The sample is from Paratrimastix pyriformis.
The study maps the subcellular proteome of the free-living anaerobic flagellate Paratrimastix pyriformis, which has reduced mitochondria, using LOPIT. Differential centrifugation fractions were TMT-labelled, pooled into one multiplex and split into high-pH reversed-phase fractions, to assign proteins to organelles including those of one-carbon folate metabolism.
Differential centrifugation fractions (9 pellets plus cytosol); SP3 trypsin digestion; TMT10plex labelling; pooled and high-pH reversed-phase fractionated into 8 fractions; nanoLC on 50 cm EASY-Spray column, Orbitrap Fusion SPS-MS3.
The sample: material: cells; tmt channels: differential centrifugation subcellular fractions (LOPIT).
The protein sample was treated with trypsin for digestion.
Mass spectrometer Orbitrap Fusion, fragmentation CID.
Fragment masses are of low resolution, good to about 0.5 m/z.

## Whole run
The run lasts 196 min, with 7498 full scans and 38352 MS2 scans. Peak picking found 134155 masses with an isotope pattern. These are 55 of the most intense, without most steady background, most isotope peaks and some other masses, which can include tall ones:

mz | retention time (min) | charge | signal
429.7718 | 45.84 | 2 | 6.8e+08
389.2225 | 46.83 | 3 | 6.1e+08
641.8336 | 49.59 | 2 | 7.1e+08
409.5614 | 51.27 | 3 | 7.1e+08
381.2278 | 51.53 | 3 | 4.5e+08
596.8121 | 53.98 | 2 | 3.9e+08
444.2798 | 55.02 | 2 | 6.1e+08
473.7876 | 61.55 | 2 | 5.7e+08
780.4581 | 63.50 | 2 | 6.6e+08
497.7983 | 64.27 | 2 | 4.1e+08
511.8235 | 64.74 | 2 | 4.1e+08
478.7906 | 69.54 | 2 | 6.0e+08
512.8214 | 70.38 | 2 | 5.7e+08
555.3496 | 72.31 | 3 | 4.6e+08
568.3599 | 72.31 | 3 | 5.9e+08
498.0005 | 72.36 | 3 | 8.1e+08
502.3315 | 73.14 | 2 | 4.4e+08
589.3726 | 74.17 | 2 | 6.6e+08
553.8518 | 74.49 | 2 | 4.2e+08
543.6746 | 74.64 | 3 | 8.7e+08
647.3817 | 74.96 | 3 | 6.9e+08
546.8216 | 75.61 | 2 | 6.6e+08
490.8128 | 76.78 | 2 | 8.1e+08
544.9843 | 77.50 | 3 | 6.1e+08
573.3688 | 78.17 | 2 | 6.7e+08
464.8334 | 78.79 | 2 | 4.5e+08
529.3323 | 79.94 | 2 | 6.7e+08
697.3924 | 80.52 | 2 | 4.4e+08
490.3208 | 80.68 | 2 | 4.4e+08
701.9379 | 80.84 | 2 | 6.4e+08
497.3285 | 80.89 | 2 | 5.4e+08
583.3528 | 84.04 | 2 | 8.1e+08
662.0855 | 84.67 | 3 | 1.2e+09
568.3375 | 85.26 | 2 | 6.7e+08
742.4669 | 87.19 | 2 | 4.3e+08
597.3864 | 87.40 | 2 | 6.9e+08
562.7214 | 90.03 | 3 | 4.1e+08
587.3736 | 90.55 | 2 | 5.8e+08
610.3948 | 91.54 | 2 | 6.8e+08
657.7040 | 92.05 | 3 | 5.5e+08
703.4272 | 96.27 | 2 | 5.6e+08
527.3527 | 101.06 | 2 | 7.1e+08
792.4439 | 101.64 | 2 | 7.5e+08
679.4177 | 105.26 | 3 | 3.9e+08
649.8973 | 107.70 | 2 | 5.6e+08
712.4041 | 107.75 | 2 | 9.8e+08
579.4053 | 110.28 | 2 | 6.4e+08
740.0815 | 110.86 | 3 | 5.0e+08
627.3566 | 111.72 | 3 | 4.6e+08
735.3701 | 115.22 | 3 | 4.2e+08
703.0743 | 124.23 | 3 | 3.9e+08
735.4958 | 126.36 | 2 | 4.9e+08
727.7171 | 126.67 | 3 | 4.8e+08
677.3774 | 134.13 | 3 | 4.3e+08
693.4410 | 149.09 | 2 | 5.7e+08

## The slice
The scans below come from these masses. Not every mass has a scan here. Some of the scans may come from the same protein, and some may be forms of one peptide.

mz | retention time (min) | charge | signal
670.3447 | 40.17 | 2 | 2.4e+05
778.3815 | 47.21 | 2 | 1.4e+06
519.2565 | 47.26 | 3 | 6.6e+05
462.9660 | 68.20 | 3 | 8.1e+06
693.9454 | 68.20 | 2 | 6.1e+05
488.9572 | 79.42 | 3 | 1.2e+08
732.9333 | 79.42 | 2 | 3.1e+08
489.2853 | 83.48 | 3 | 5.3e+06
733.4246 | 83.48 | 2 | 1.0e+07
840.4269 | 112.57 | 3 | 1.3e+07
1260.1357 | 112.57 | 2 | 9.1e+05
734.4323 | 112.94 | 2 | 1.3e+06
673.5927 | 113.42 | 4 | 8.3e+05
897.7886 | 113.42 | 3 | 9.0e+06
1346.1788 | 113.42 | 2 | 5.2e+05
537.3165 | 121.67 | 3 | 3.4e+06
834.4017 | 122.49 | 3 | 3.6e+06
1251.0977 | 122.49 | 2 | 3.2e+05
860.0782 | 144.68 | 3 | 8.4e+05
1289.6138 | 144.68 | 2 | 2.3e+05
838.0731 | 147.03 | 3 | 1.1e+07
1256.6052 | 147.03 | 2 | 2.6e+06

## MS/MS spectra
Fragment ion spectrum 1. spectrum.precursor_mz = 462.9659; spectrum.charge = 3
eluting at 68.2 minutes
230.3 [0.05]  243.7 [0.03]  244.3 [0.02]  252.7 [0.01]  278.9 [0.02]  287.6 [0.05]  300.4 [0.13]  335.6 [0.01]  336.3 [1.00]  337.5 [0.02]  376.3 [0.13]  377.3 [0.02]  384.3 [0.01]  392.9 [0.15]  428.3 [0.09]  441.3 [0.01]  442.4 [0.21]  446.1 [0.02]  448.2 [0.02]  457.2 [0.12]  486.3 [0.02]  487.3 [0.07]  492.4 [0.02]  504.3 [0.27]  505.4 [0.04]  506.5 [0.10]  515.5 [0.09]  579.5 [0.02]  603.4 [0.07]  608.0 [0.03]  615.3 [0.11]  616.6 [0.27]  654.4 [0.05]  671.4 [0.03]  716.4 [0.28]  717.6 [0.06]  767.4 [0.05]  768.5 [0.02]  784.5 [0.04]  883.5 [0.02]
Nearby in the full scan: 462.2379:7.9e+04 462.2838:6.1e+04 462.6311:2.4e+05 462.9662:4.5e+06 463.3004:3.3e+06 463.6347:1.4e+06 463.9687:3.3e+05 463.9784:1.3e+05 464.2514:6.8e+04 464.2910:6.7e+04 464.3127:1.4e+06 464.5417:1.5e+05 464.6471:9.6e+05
Assigned peaks: 376.3: y1 +K[TMT6plex]; 504.3: y2 +Q; 603.4: y3 +V; 716.4: y4 +L; 671.4: b4; 336.3: b4^2+; 784.5: b5 +L; 392.9: b5^2+; 883.5: b6 +V; 442.4: b6^2+; 506.5: b7^2+ +Q; 486.3: y2-18; 487.3: y2-17; 654.4: b4-17; 377.3: y1 iso1; 505.4: y2 iso1; 717.6: y4 iso1
Ranked matches:
* [TMT6plex]-RVADLVQK[TMT6plex] (prob. 0.99)
Protein: Pyruvate:ferredoxin oxidoreductase (PAPYR_5359, A0ABQ8UHW7)

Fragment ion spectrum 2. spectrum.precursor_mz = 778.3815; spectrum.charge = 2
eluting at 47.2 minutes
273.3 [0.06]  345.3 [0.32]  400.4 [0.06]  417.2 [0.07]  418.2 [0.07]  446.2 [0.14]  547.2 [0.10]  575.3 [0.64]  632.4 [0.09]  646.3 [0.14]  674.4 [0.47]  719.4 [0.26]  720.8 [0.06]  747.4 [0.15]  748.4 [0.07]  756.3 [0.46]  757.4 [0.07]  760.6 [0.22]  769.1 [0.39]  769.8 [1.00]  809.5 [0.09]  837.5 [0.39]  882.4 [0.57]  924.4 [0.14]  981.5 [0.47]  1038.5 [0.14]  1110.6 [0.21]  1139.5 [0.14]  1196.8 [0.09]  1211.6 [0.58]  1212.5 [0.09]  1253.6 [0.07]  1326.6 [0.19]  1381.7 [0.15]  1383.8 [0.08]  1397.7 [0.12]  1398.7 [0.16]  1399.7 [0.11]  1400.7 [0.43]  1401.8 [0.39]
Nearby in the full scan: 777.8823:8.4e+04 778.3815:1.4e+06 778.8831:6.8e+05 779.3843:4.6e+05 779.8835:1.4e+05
Assigned peaks: 417.2: y4; 632.4: y6 +NT; 719.4: y7 +S; 882.4: y8 +Y; 981.5: y9 +V; 1110.6: y10 +E; 1211.6: y11 +T; 345.3: b1 +[TMT6plex]-D; 446.2: b2 +T; 575.3: b3 +E; 674.4: b4 +V; 837.5: b5 +Y; 924.4: b6 +S; 1038.5: b7 +N; 1139.5: b8 +T; 1196.8: b9 +G; 1253.6: b10 +G; 1381.7: b11 +Q; 400.4: y4-17; 418.2: a2; 547.2: a3; 646.3: a4; 809.5: a5; 769.8: precursor-18^2+; 1212.5: y11 iso1
Ranked matches:
* [TMT6plex]-DTEVYSNTGGQR (prob. 0.99)
Protein: Pyruvate:ferredoxin oxidoreductase (PAPYR_5359, A0ABQ8UHW7)

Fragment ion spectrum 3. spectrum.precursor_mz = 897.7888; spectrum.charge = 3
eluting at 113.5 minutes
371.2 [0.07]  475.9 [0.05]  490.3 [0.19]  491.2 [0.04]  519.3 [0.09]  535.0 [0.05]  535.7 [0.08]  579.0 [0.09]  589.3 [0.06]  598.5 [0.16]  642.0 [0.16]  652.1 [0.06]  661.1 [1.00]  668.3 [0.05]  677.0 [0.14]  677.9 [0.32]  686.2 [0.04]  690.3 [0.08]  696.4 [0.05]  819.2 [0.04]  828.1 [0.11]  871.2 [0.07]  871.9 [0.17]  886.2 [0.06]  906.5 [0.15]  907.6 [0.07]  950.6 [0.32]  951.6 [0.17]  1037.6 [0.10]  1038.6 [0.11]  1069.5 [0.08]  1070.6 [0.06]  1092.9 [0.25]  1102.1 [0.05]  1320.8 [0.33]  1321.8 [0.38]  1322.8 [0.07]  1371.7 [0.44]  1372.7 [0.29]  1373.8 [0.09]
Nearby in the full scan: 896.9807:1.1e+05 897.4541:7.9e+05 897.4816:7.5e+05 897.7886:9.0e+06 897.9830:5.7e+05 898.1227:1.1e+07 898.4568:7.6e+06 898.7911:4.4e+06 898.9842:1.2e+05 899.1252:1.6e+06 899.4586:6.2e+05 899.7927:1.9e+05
Assigned peaks: 490.3: y2 +NK[TMT6plex]; 589.3: y3 +V; 690.3: y4 +T; 950.6: y6 +PY; 475.9: y6^2+; 1037.6: y7 +S; 519.3: y7^2+; 1320.8: y9 +PW; 661.1: y9^2+; 696.4: y10^2+ +A; 906.5: b7; 1069.5: b8 +Y; 579.0: b9^2+ +S; 1371.7: b12 +GSA; 686.2: b12^2+; 828.1: b14^2+ +PW; 871.9: b15^2+ +S; 598.5: b10-18^2+; 642.0: b11-18^2+; 491.2: y2 iso1; 907.6: b7 iso1; 951.6: y6 iso1; 1070.6: b8 iso1; 1372.7: b12 iso1
Ranked matches:
* [TMT6plex]-ATGC[Carbamidomethyl]SSIYSGSAPWSPYTVNK[TMT6plex] (prob. 0.90)
Protein: Pyruvate:ferredoxin oxidoreductase (PAPYR_5359, A0ABQ8UHW7)

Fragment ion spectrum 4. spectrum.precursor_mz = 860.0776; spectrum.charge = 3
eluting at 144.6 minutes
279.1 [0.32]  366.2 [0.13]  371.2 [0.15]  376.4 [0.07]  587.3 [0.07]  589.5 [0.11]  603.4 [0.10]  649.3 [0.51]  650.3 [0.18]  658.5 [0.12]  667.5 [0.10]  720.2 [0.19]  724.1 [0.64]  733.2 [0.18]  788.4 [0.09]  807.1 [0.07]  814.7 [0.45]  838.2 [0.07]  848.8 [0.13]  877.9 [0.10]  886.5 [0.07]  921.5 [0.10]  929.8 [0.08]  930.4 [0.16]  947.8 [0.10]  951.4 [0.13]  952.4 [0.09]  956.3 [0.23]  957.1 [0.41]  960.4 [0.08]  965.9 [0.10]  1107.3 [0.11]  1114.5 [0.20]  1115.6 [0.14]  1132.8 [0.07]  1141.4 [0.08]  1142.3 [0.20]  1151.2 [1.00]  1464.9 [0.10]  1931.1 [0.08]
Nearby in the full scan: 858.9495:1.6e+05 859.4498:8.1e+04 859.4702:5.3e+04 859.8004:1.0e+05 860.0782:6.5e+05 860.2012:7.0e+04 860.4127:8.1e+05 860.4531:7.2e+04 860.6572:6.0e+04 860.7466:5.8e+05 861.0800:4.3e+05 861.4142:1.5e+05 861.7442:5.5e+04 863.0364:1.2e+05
Assigned peaks: 279.1: y2 +PY; 366.2: y3 +S; 649.3: y5 +PW; 720.2: y6 +A; 951.4: y9 +SGS; 1114.5: y10 +Y; 603.4: b3 +[TMT6plex]-M[Oxidation]II; 788.4: b5 +AN; 960.4: b7 +AT; 589.5: b9^2+ +GC[Carbamidomethyl]; 1464.9: b12 +SSI; 733.2: b12^2+; 814.7: b13^2+ +Y; 886.5: b15^2+ +SG; 929.8: b16^2+ +S; 965.9: b17^2+ +A; 1107.3: b19^2+ +PW; 667.5: b11-18^2+; 724.1: b12-18^2+; 848.8: b14-18^2+; 956.3: b17-18^2+; 1141.4: b20-18^2+; 877.9: b15-18^2+ or b15-17^2+; 650.3: y5 iso1; 952.4: y9 iso1; 1115.6: y10 iso1
Ranked matches:
* [TMT6plex]-M[Oxidation]IIANATGC[Carbamidomethyl]SSIYSGSAPWSPY (prob. 0.90)
Protein: Pyruvate:ferredoxin oxidoreductase (PAPYR_5359, A0ABQ8UHW7)

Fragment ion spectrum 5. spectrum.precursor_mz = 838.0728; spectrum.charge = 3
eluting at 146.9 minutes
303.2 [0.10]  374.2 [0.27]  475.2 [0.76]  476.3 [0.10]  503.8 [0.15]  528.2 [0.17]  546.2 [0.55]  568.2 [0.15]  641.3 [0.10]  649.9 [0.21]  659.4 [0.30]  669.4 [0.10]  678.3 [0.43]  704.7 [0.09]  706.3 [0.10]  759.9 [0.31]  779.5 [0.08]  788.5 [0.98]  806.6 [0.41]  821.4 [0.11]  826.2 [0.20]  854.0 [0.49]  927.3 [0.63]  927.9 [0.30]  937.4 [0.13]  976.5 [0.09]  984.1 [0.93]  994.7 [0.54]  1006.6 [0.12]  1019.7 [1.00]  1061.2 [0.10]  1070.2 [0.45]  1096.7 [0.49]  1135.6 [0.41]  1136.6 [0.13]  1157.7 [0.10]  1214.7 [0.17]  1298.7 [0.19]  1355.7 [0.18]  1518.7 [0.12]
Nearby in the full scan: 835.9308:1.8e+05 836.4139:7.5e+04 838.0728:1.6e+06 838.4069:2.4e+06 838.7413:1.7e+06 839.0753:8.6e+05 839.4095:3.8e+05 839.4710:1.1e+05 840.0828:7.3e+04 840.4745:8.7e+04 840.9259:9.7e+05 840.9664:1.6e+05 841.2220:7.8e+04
Assigned peaks: 303.2: y2 +QR; 374.2: y3 +A; 475.2: y4 +T; 546.2: y5 +A; 659.4: y6 +L; 806.6: y7 +F; 937.4: y8 +M; 994.7: y9 +G; 1157.7: y10 +Y; 1214.7: y11 +G; 706.3: b4; 821.4: b5 +D; 1006.6: b7 +NA; 503.8: b7^2+; 1135.6: b8 +E; 1298.7: b9 +Y; 649.9: b9^2+; 1355.7: b10 +G; 678.3: b10^2+; 1518.7: b11 +Y; 759.9: b11^2+; 788.5: b12^2+ +G; 854.0: b13^2+ +M; 927.3: b14^2+ +F; 984.1: b15^2+ +L; 1019.7: b16^2+ +A; 1070.2: b17^2+ +T; 528.2: y5-18; 976.5: y9-18; 669.4: b10-18^2+; 779.5: b12-18^2+; 1061.2: b17-18^2+; 1096.7: b18-18^2+; 476.3: y4 iso1; 1136.6: b8 iso1
Ranked matches:
* [TMT6plex]-SLFEDNAEYGYGMFLATAQR (prob. 0.99)
Protein: Pyruvate:ferredoxin oxidoreductase (PAPYR_5359, A0ABQ8UHW7)

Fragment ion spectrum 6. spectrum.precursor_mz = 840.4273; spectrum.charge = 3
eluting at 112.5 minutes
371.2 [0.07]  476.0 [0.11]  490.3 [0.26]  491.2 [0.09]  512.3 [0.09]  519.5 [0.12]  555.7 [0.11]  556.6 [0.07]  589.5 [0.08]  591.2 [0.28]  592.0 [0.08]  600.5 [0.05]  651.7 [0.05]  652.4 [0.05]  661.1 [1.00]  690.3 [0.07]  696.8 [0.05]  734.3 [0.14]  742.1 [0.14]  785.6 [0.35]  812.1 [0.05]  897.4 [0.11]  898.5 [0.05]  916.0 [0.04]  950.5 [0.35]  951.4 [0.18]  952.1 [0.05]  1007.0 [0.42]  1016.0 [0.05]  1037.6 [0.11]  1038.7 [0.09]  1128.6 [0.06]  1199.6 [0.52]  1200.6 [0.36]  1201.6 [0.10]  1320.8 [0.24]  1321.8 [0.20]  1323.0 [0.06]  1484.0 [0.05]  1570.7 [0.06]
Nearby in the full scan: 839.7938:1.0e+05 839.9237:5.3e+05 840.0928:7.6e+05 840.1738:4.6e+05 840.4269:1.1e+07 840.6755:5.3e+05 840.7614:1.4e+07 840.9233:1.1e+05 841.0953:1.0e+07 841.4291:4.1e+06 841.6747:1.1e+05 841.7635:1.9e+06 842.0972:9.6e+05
Against scan 3, the neutral mass is about 172.08 Da lighter. The peaks in common include that scan's y4, y6, y6^2+, y7, y7^2+, y9, y9^2+ and y10^2+. Shifted by that mass, divided by the ion's charge: that scan's b7 to 734.3 (b5 here), b8 to 897.4 (b6 here), b12 to 1199.6 (b10 here), b12^2+ to 600.5 (b10^2+ here), b14^2+ to 742.1 (b12^2+ here).
Assigned peaks: 490.3: y2 +NK[TMT6plex]; 589.5: y3 +V; 690.3: y4 +T; 950.5: y6 +PY; 476.0: y6^2+; 1037.6: y7 +S; 519.5: y7^2+; 1320.8: y9 +PW; 661.1: y9^2+; 696.8: y10^2+ +A; 812.1: y13^2+ +SGS; 734.3: b5; 897.4: b6 +Y; 1128.6: b9 +SGS; 1199.6: b10 +A; 600.5: b10^2+; 742.1: b12^2+ +PW; 785.6: b13^2+ +S; 555.7: b9-18^2+; 591.2: b10-18^2+; 491.2: y2 iso1; 898.5: b6 iso1; 951.4: y6 iso1; 1038.7: y7 iso1; 1200.6: b10 iso1; 1321.8: y9 iso1
Ranked matches:
* [TMT6plex]-GC[Carbamidomethyl]SSIYSGSAPWSPYTVNK[TMT6plex] (prob. 0.99)
Protein: Pyruvate:ferredoxin oxidoreductase (PAPYR_5359, A0ABQ8UHW7)

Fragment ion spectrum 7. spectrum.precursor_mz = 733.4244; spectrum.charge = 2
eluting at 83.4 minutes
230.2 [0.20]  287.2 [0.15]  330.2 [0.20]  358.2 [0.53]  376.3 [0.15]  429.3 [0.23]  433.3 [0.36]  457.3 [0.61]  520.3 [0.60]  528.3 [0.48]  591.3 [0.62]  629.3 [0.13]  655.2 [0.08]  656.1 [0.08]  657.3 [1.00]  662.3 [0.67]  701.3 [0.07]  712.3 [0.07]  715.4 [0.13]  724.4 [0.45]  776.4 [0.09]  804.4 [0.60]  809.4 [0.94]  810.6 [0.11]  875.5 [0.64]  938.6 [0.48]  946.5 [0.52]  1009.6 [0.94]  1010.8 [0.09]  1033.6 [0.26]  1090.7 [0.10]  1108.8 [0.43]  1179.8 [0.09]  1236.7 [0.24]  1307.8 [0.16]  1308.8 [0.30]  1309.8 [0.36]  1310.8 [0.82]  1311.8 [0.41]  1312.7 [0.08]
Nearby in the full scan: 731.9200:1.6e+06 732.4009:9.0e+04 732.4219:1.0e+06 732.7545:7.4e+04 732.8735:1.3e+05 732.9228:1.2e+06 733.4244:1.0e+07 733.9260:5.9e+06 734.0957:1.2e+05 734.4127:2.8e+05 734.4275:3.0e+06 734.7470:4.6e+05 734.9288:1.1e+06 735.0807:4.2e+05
Assigned peaks: 376.3: y1 +K[TMT6plex]; 433.3: y2 +G; 520.3: y3 +S; 591.3: y4 +A; 662.3: y5 +A; 809.4: y6 +F; 938.6: y7 +Q[Deamidated]; 1009.6: y8 +A; 1108.8: y9 +V; 1179.8: y10 +A; 287.2: b1 +[TMT6plex]-G; 358.2: b2 +A; 457.3: b3 +V; 528.3: b4 +A; 657.3: b5 +Q[Deamidated]; 804.4: b6 +F; 875.5: b7 +A; 946.5: b8 +A; 1033.6: b9 +S; 330.2: a2; 429.3: a3; 629.3: a5; 776.4: a6; 1090.7: b10 or y9-18; 724.4: precursor-18^2+
Ranked matches:
* [TMT6plex]-GAVAQ[Deamidated]FAASGK[TMT6plex] (prob. 0.99)
Protein: Pyruvate:ferredoxin oxidoreductase (PAPYR_5359, A0ABQ8UHW7)

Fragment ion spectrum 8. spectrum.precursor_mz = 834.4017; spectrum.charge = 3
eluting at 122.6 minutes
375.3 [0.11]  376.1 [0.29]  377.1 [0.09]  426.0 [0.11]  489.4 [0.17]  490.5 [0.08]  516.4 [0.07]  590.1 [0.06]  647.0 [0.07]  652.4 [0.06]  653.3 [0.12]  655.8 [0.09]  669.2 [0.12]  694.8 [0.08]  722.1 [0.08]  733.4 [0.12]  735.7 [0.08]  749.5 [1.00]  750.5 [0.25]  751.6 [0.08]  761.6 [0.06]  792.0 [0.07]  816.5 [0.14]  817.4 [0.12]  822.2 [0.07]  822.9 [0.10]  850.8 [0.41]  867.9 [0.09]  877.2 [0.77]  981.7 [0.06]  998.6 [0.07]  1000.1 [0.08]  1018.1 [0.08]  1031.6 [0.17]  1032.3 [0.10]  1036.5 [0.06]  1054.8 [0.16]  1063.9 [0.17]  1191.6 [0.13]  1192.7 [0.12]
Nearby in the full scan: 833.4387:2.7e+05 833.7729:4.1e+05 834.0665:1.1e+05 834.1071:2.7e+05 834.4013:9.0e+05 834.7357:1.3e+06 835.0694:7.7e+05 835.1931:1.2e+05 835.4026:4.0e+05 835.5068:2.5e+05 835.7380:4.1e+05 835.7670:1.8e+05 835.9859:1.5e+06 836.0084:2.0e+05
Assigned peaks: 376.1: y1 +K[TMT6plex]; 489.4: y2 +L; 652.4: y3 +Y; 749.5: y4 +P; 375.3: y4^2+; 850.8: y5 +T; 426.0: y5^2+; 1036.5: y7 +GE; 655.8: y10^2+ +GGC[Carbamidomethyl]; 981.7: y16^2+; 669.2: b3 +[TMT6plex]-YFE; 816.5: b4 +F; 1031.6: b7 +SGA; 516.4: b7^2+; 1191.6: b8 +C[Carbamidomethyl]; 653.3: b10^2+ +GG; 733.4: b11^2+ +C[Carbamidomethyl]; 877.2: b14^2+ +GET; 1063.9: b17^2+ +PYL; 647.0: y10-18^2+; 867.9: b14-18^2+; 1054.8: b17-18^2+ or y17^2+; 377.1: y1 iso1; 750.5: y4 iso1; 1192.7: b8 iso1
Ranked matches:
* [TMT6plex]-YFEFSGAC[Carbamidomethyl]GGC[Carbamidomethyl]GETPYLK[TMT6plex] (prob. 0.99)
Protein: Pyruvate:ferredoxin oxidoreductase (PAPYR_5359, A0ABQ8UHW7)

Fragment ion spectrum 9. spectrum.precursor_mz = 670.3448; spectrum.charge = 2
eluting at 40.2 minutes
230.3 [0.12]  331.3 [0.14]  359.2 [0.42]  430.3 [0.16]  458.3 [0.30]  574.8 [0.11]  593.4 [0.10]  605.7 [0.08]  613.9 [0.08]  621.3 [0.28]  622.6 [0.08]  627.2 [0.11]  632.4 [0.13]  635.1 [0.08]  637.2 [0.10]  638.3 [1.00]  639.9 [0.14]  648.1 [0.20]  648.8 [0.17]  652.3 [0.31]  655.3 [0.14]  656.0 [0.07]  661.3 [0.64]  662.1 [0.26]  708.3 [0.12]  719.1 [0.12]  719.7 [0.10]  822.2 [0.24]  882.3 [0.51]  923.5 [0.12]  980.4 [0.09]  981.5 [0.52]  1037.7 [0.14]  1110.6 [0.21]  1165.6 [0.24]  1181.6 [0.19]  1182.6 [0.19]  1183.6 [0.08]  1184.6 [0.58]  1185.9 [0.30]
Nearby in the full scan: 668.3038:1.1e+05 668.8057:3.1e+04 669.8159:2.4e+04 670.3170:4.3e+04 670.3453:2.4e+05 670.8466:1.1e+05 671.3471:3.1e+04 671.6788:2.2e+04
Compared with scan 2, this peptide measures about 216.07 Da lighter. The peaks in common include scan 2's y6, y8 and y9. Shifted by that mass: that scan's b3 to 359.2 (b1 here), b4 to 458.3 (b2 here), b5 to 621.3 (b3 here), b6 to 708.3 (b4 here), b8 to 923.5 (b6 here).
Assigned peaks: 632.4: y6; 882.3: y8 +YS; 981.5: y9 +V; 359.2: b1 +[TMT6plex]-E; 458.3: b2 +V; 621.3: b3 +Y; 708.3: b4 +S; 923.5: b6 +NT; 980.4: b7 +G; 1037.7: b8 +G; 1165.6: b9 +Q; 331.3: a1; 430.3: a2; 593.4: a3; 661.3: precursor-18^2+
Ranked matches:
* [TMT6plex]-EVYSNTGGQR (prob. 0.99)
Protein: Pyruvate:ferredoxin oxidoreductase (PAPYR_5359, A0ABQ8UHW7)

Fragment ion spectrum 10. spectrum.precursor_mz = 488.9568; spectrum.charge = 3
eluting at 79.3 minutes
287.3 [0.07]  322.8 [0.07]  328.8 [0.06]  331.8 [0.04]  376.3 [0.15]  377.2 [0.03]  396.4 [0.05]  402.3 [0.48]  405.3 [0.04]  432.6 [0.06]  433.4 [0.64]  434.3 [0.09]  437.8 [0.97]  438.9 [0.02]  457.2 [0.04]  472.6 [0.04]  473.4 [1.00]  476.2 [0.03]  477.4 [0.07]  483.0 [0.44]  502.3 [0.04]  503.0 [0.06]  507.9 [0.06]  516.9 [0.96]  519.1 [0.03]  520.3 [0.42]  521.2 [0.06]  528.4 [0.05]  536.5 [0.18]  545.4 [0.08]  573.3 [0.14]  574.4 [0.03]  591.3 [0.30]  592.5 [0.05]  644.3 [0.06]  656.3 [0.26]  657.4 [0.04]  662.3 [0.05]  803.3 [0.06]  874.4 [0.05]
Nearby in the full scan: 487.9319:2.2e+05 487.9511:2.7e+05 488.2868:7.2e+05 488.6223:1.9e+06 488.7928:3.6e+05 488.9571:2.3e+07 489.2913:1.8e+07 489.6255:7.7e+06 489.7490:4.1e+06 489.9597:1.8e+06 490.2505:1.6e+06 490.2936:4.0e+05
Relative to scan 7, this peptide measures about 0.99 Da lighter. Recurring here: that scan's b3, b4, y1, y2, y3, y4 and y5.
Assigned peaks: 376.3: y1 +K[TMT6plex]; 433.4: y2 +G; 520.3: y3 +S; 591.3: y4 +A; 662.3: y5 +A; 331.8: y5^2+; 405.3: y6^2+ +F; 457.2: b3 +[TMT6plex]-GAV; 528.4: b4 +A; 656.3: b5 +Q; 328.8: b5^2+; 803.3: b6 +F; 402.3: b6^2+; 874.4: b7 +A; 437.8: b7^2+; 473.4: b8^2+ +A; 516.9: b9^2+ +S; 502.3: y3-18; 573.3: y4-18; 536.5: b10-18^2+; 545.4: b10^2+ or y9-18^2+; 483.0: precursor-18^3+; 377.2: y1 iso1; 434.3: y2 iso1; 521.2: y3 iso1; 574.4: y4-18 iso1; 657.4: b5 iso1
Ranked matches:
* [TMT6plex]-GAVAQFAASGK[TMT6plex] (prob. 0.99)
Protein: Pyruvate:ferredoxin oxidoreductase (PAPYR_5359, A0ABQ8UHW7)

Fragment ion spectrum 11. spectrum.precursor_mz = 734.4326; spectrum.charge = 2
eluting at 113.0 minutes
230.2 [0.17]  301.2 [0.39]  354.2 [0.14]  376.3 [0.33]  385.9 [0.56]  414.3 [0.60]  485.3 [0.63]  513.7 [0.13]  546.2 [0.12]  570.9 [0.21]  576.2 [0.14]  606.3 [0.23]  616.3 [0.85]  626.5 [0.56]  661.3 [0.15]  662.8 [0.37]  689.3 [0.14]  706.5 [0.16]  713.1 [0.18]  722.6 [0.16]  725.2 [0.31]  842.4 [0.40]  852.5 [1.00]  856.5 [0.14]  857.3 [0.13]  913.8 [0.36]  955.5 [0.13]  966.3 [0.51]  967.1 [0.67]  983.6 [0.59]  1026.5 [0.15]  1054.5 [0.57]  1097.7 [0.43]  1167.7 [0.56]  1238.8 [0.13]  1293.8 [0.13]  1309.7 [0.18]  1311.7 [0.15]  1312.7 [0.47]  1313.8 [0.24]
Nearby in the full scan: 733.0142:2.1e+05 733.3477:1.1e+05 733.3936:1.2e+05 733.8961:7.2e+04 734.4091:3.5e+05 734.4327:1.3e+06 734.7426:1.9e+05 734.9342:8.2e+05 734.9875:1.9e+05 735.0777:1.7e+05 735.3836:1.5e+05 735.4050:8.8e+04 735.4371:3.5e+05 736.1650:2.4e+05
Assigned peaks: 626.5: y6; 852.5: y8 +PE; 983.6: y9 +M; 1054.5: y10 +A; 1167.7: y11 +L; 301.2: b1 +[TMT6plex]-A; 414.3: b2 +L; 485.3: b3 +A; 616.3: b4 +M; 842.4: b6 +PE; 955.5: b7 +L; 1026.5: b8 +A; 1097.7: b9 +A; 1293.8: b11 +PV; 354.2: y3-17; 725.2: precursor-18^2+
Ranked matches:
* [TMT6plex]-ALAMPELAAPVR (prob. 0.99)
Protein: Pyruvate:ferredoxin oxidoreductase (PAPYR_5359, A0ABQ8UHW7)

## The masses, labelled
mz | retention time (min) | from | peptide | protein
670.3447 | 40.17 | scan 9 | [TMT6plex]-EVYSNTGGQR | Pyruvate:ferredoxin oxidoreductase (A0ABQ8UHW7)
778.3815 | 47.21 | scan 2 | [TMT6plex]-DTEVYSNTGGQR | Pyruvate:ferredoxin oxidoreductase (A0ABQ8UHW7)
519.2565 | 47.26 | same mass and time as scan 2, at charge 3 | [TMT6plex]-DTEVYSNTGGQR | Pyruvate:ferredoxin oxidoreductase (A0ABQ8UHW7)
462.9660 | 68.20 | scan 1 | [TMT6plex]-RVADLVQK[TMT6plex] | Pyruvate:ferredoxin oxidoreductase (A0ABQ8UHW7)
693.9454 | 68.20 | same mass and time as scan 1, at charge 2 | [TMT6plex]-RVADLVQK[TMT6plex] | Pyruvate:ferredoxin oxidoreductase (A0ABQ8UHW7)
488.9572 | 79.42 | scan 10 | [TMT6plex]-GAVAQFAASGK[TMT6plex] | Pyruvate:ferredoxin oxidoreductase (A0ABQ8UHW7)
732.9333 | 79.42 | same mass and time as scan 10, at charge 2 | [TMT6plex]-GAVAQFAASGK[TMT6plex] | Pyruvate:ferredoxin oxidoreductase (A0ABQ8UHW7)
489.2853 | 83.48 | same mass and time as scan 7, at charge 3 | [TMT6plex]-GAVAQ[Deamidated]FAASGK[TMT6plex] | Pyruvate:ferredoxin oxidoreductase (A0ABQ8UHW7)
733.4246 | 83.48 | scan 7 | [TMT6plex]-GAVAQ[Deamidated]FAASGK[TMT6plex] | Pyruvate:ferredoxin oxidoreductase (A0ABQ8UHW7)
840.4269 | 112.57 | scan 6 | [TMT6plex]-GC[Carbamidomethyl]SSIYSGSAPWSPYTVNK[TMT6plex] | Pyruvate:ferredoxin oxidoreductase (A0ABQ8UHW7)
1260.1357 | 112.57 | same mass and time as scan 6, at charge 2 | [TMT6plex]-GC[Carbamidomethyl]SSIYSGSAPWSPYTVNK[TMT6plex] | Pyruvate:ferredoxin oxidoreductase (A0ABQ8UHW7)
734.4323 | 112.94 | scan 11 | [TMT6plex]-ALAMPELAAPVR | Pyruvate:ferredoxin oxidoreductase (A0ABQ8UHW7)
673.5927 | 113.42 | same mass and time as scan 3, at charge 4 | [TMT6plex]-ATGC[Carbamidomethyl]SSIYSGSAPWSPYTVNK[TMT6plex] | Pyruvate:ferredoxin oxidoreductase (A0ABQ8UHW7)
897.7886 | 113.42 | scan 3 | [TMT6plex]-ATGC[Carbamidomethyl]SSIYSGSAPWSPYTVNK[TMT6plex] | Pyruvate:ferredoxin oxidoreductase (A0ABQ8UHW7)
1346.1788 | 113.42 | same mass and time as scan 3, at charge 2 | [TMT6plex]-ATGC[Carbamidomethyl]SSIYSGSAPWSPYTVNK[TMT6plex] | Pyruvate:ferredoxin oxidoreductase (A0ABQ8UHW7)
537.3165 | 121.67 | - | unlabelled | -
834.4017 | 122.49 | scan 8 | [TMT6plex]-YFEFSGAC[Carbamidomethyl]GGC[Carbamidomethyl]GETPYLK[TMT6plex] | Pyruvate:ferredoxin oxidoreductase (A0ABQ8UHW7)
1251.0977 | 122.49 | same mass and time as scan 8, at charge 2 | [TMT6plex]-YFEFSGAC[Carbamidomethyl]GGC[Carbamidomethyl]GETPYLK[TMT6plex] | Pyruvate:ferredoxin oxidoreductase (A0ABQ8UHW7)
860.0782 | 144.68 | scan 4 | [TMT6plex]-M[Oxidation]IIANATGC[Carbamidomethyl]SSIYSGSAPWSPY | Pyruvate:ferredoxin oxidoreductase (A0ABQ8UHW7)
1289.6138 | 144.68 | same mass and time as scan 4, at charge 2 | [TMT6plex]-M[Oxidation]IIANATGC[Carbamidomethyl]SSIYSGSAPWSPY | Pyruvate:ferredoxin oxidoreductase (A0ABQ8UHW7)
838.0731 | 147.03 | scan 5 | [TMT6plex]-SLFEDNAEYGYGMFLATAQR | Pyruvate:ferredoxin oxidoreductase (A0ABQ8UHW7)
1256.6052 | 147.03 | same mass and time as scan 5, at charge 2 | [TMT6plex]-SLFEDNAEYGYGMFLATAQR | Pyruvate:ferredoxin oxidoreductase (A0ABQ8UHW7)

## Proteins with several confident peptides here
- Scans 1, 2, 3, 4, 5, 6, 7, 8, 9, 10 and 11: 10 peptides of Pyruvate:ferredoxin oxidoreductase (PAPYR_5359, A0ABQ8UHW7). These scans cover residues 811-828, 838-863, 873-892, 895-914, 998-1009 and 1016-1026 of its 1200 residues.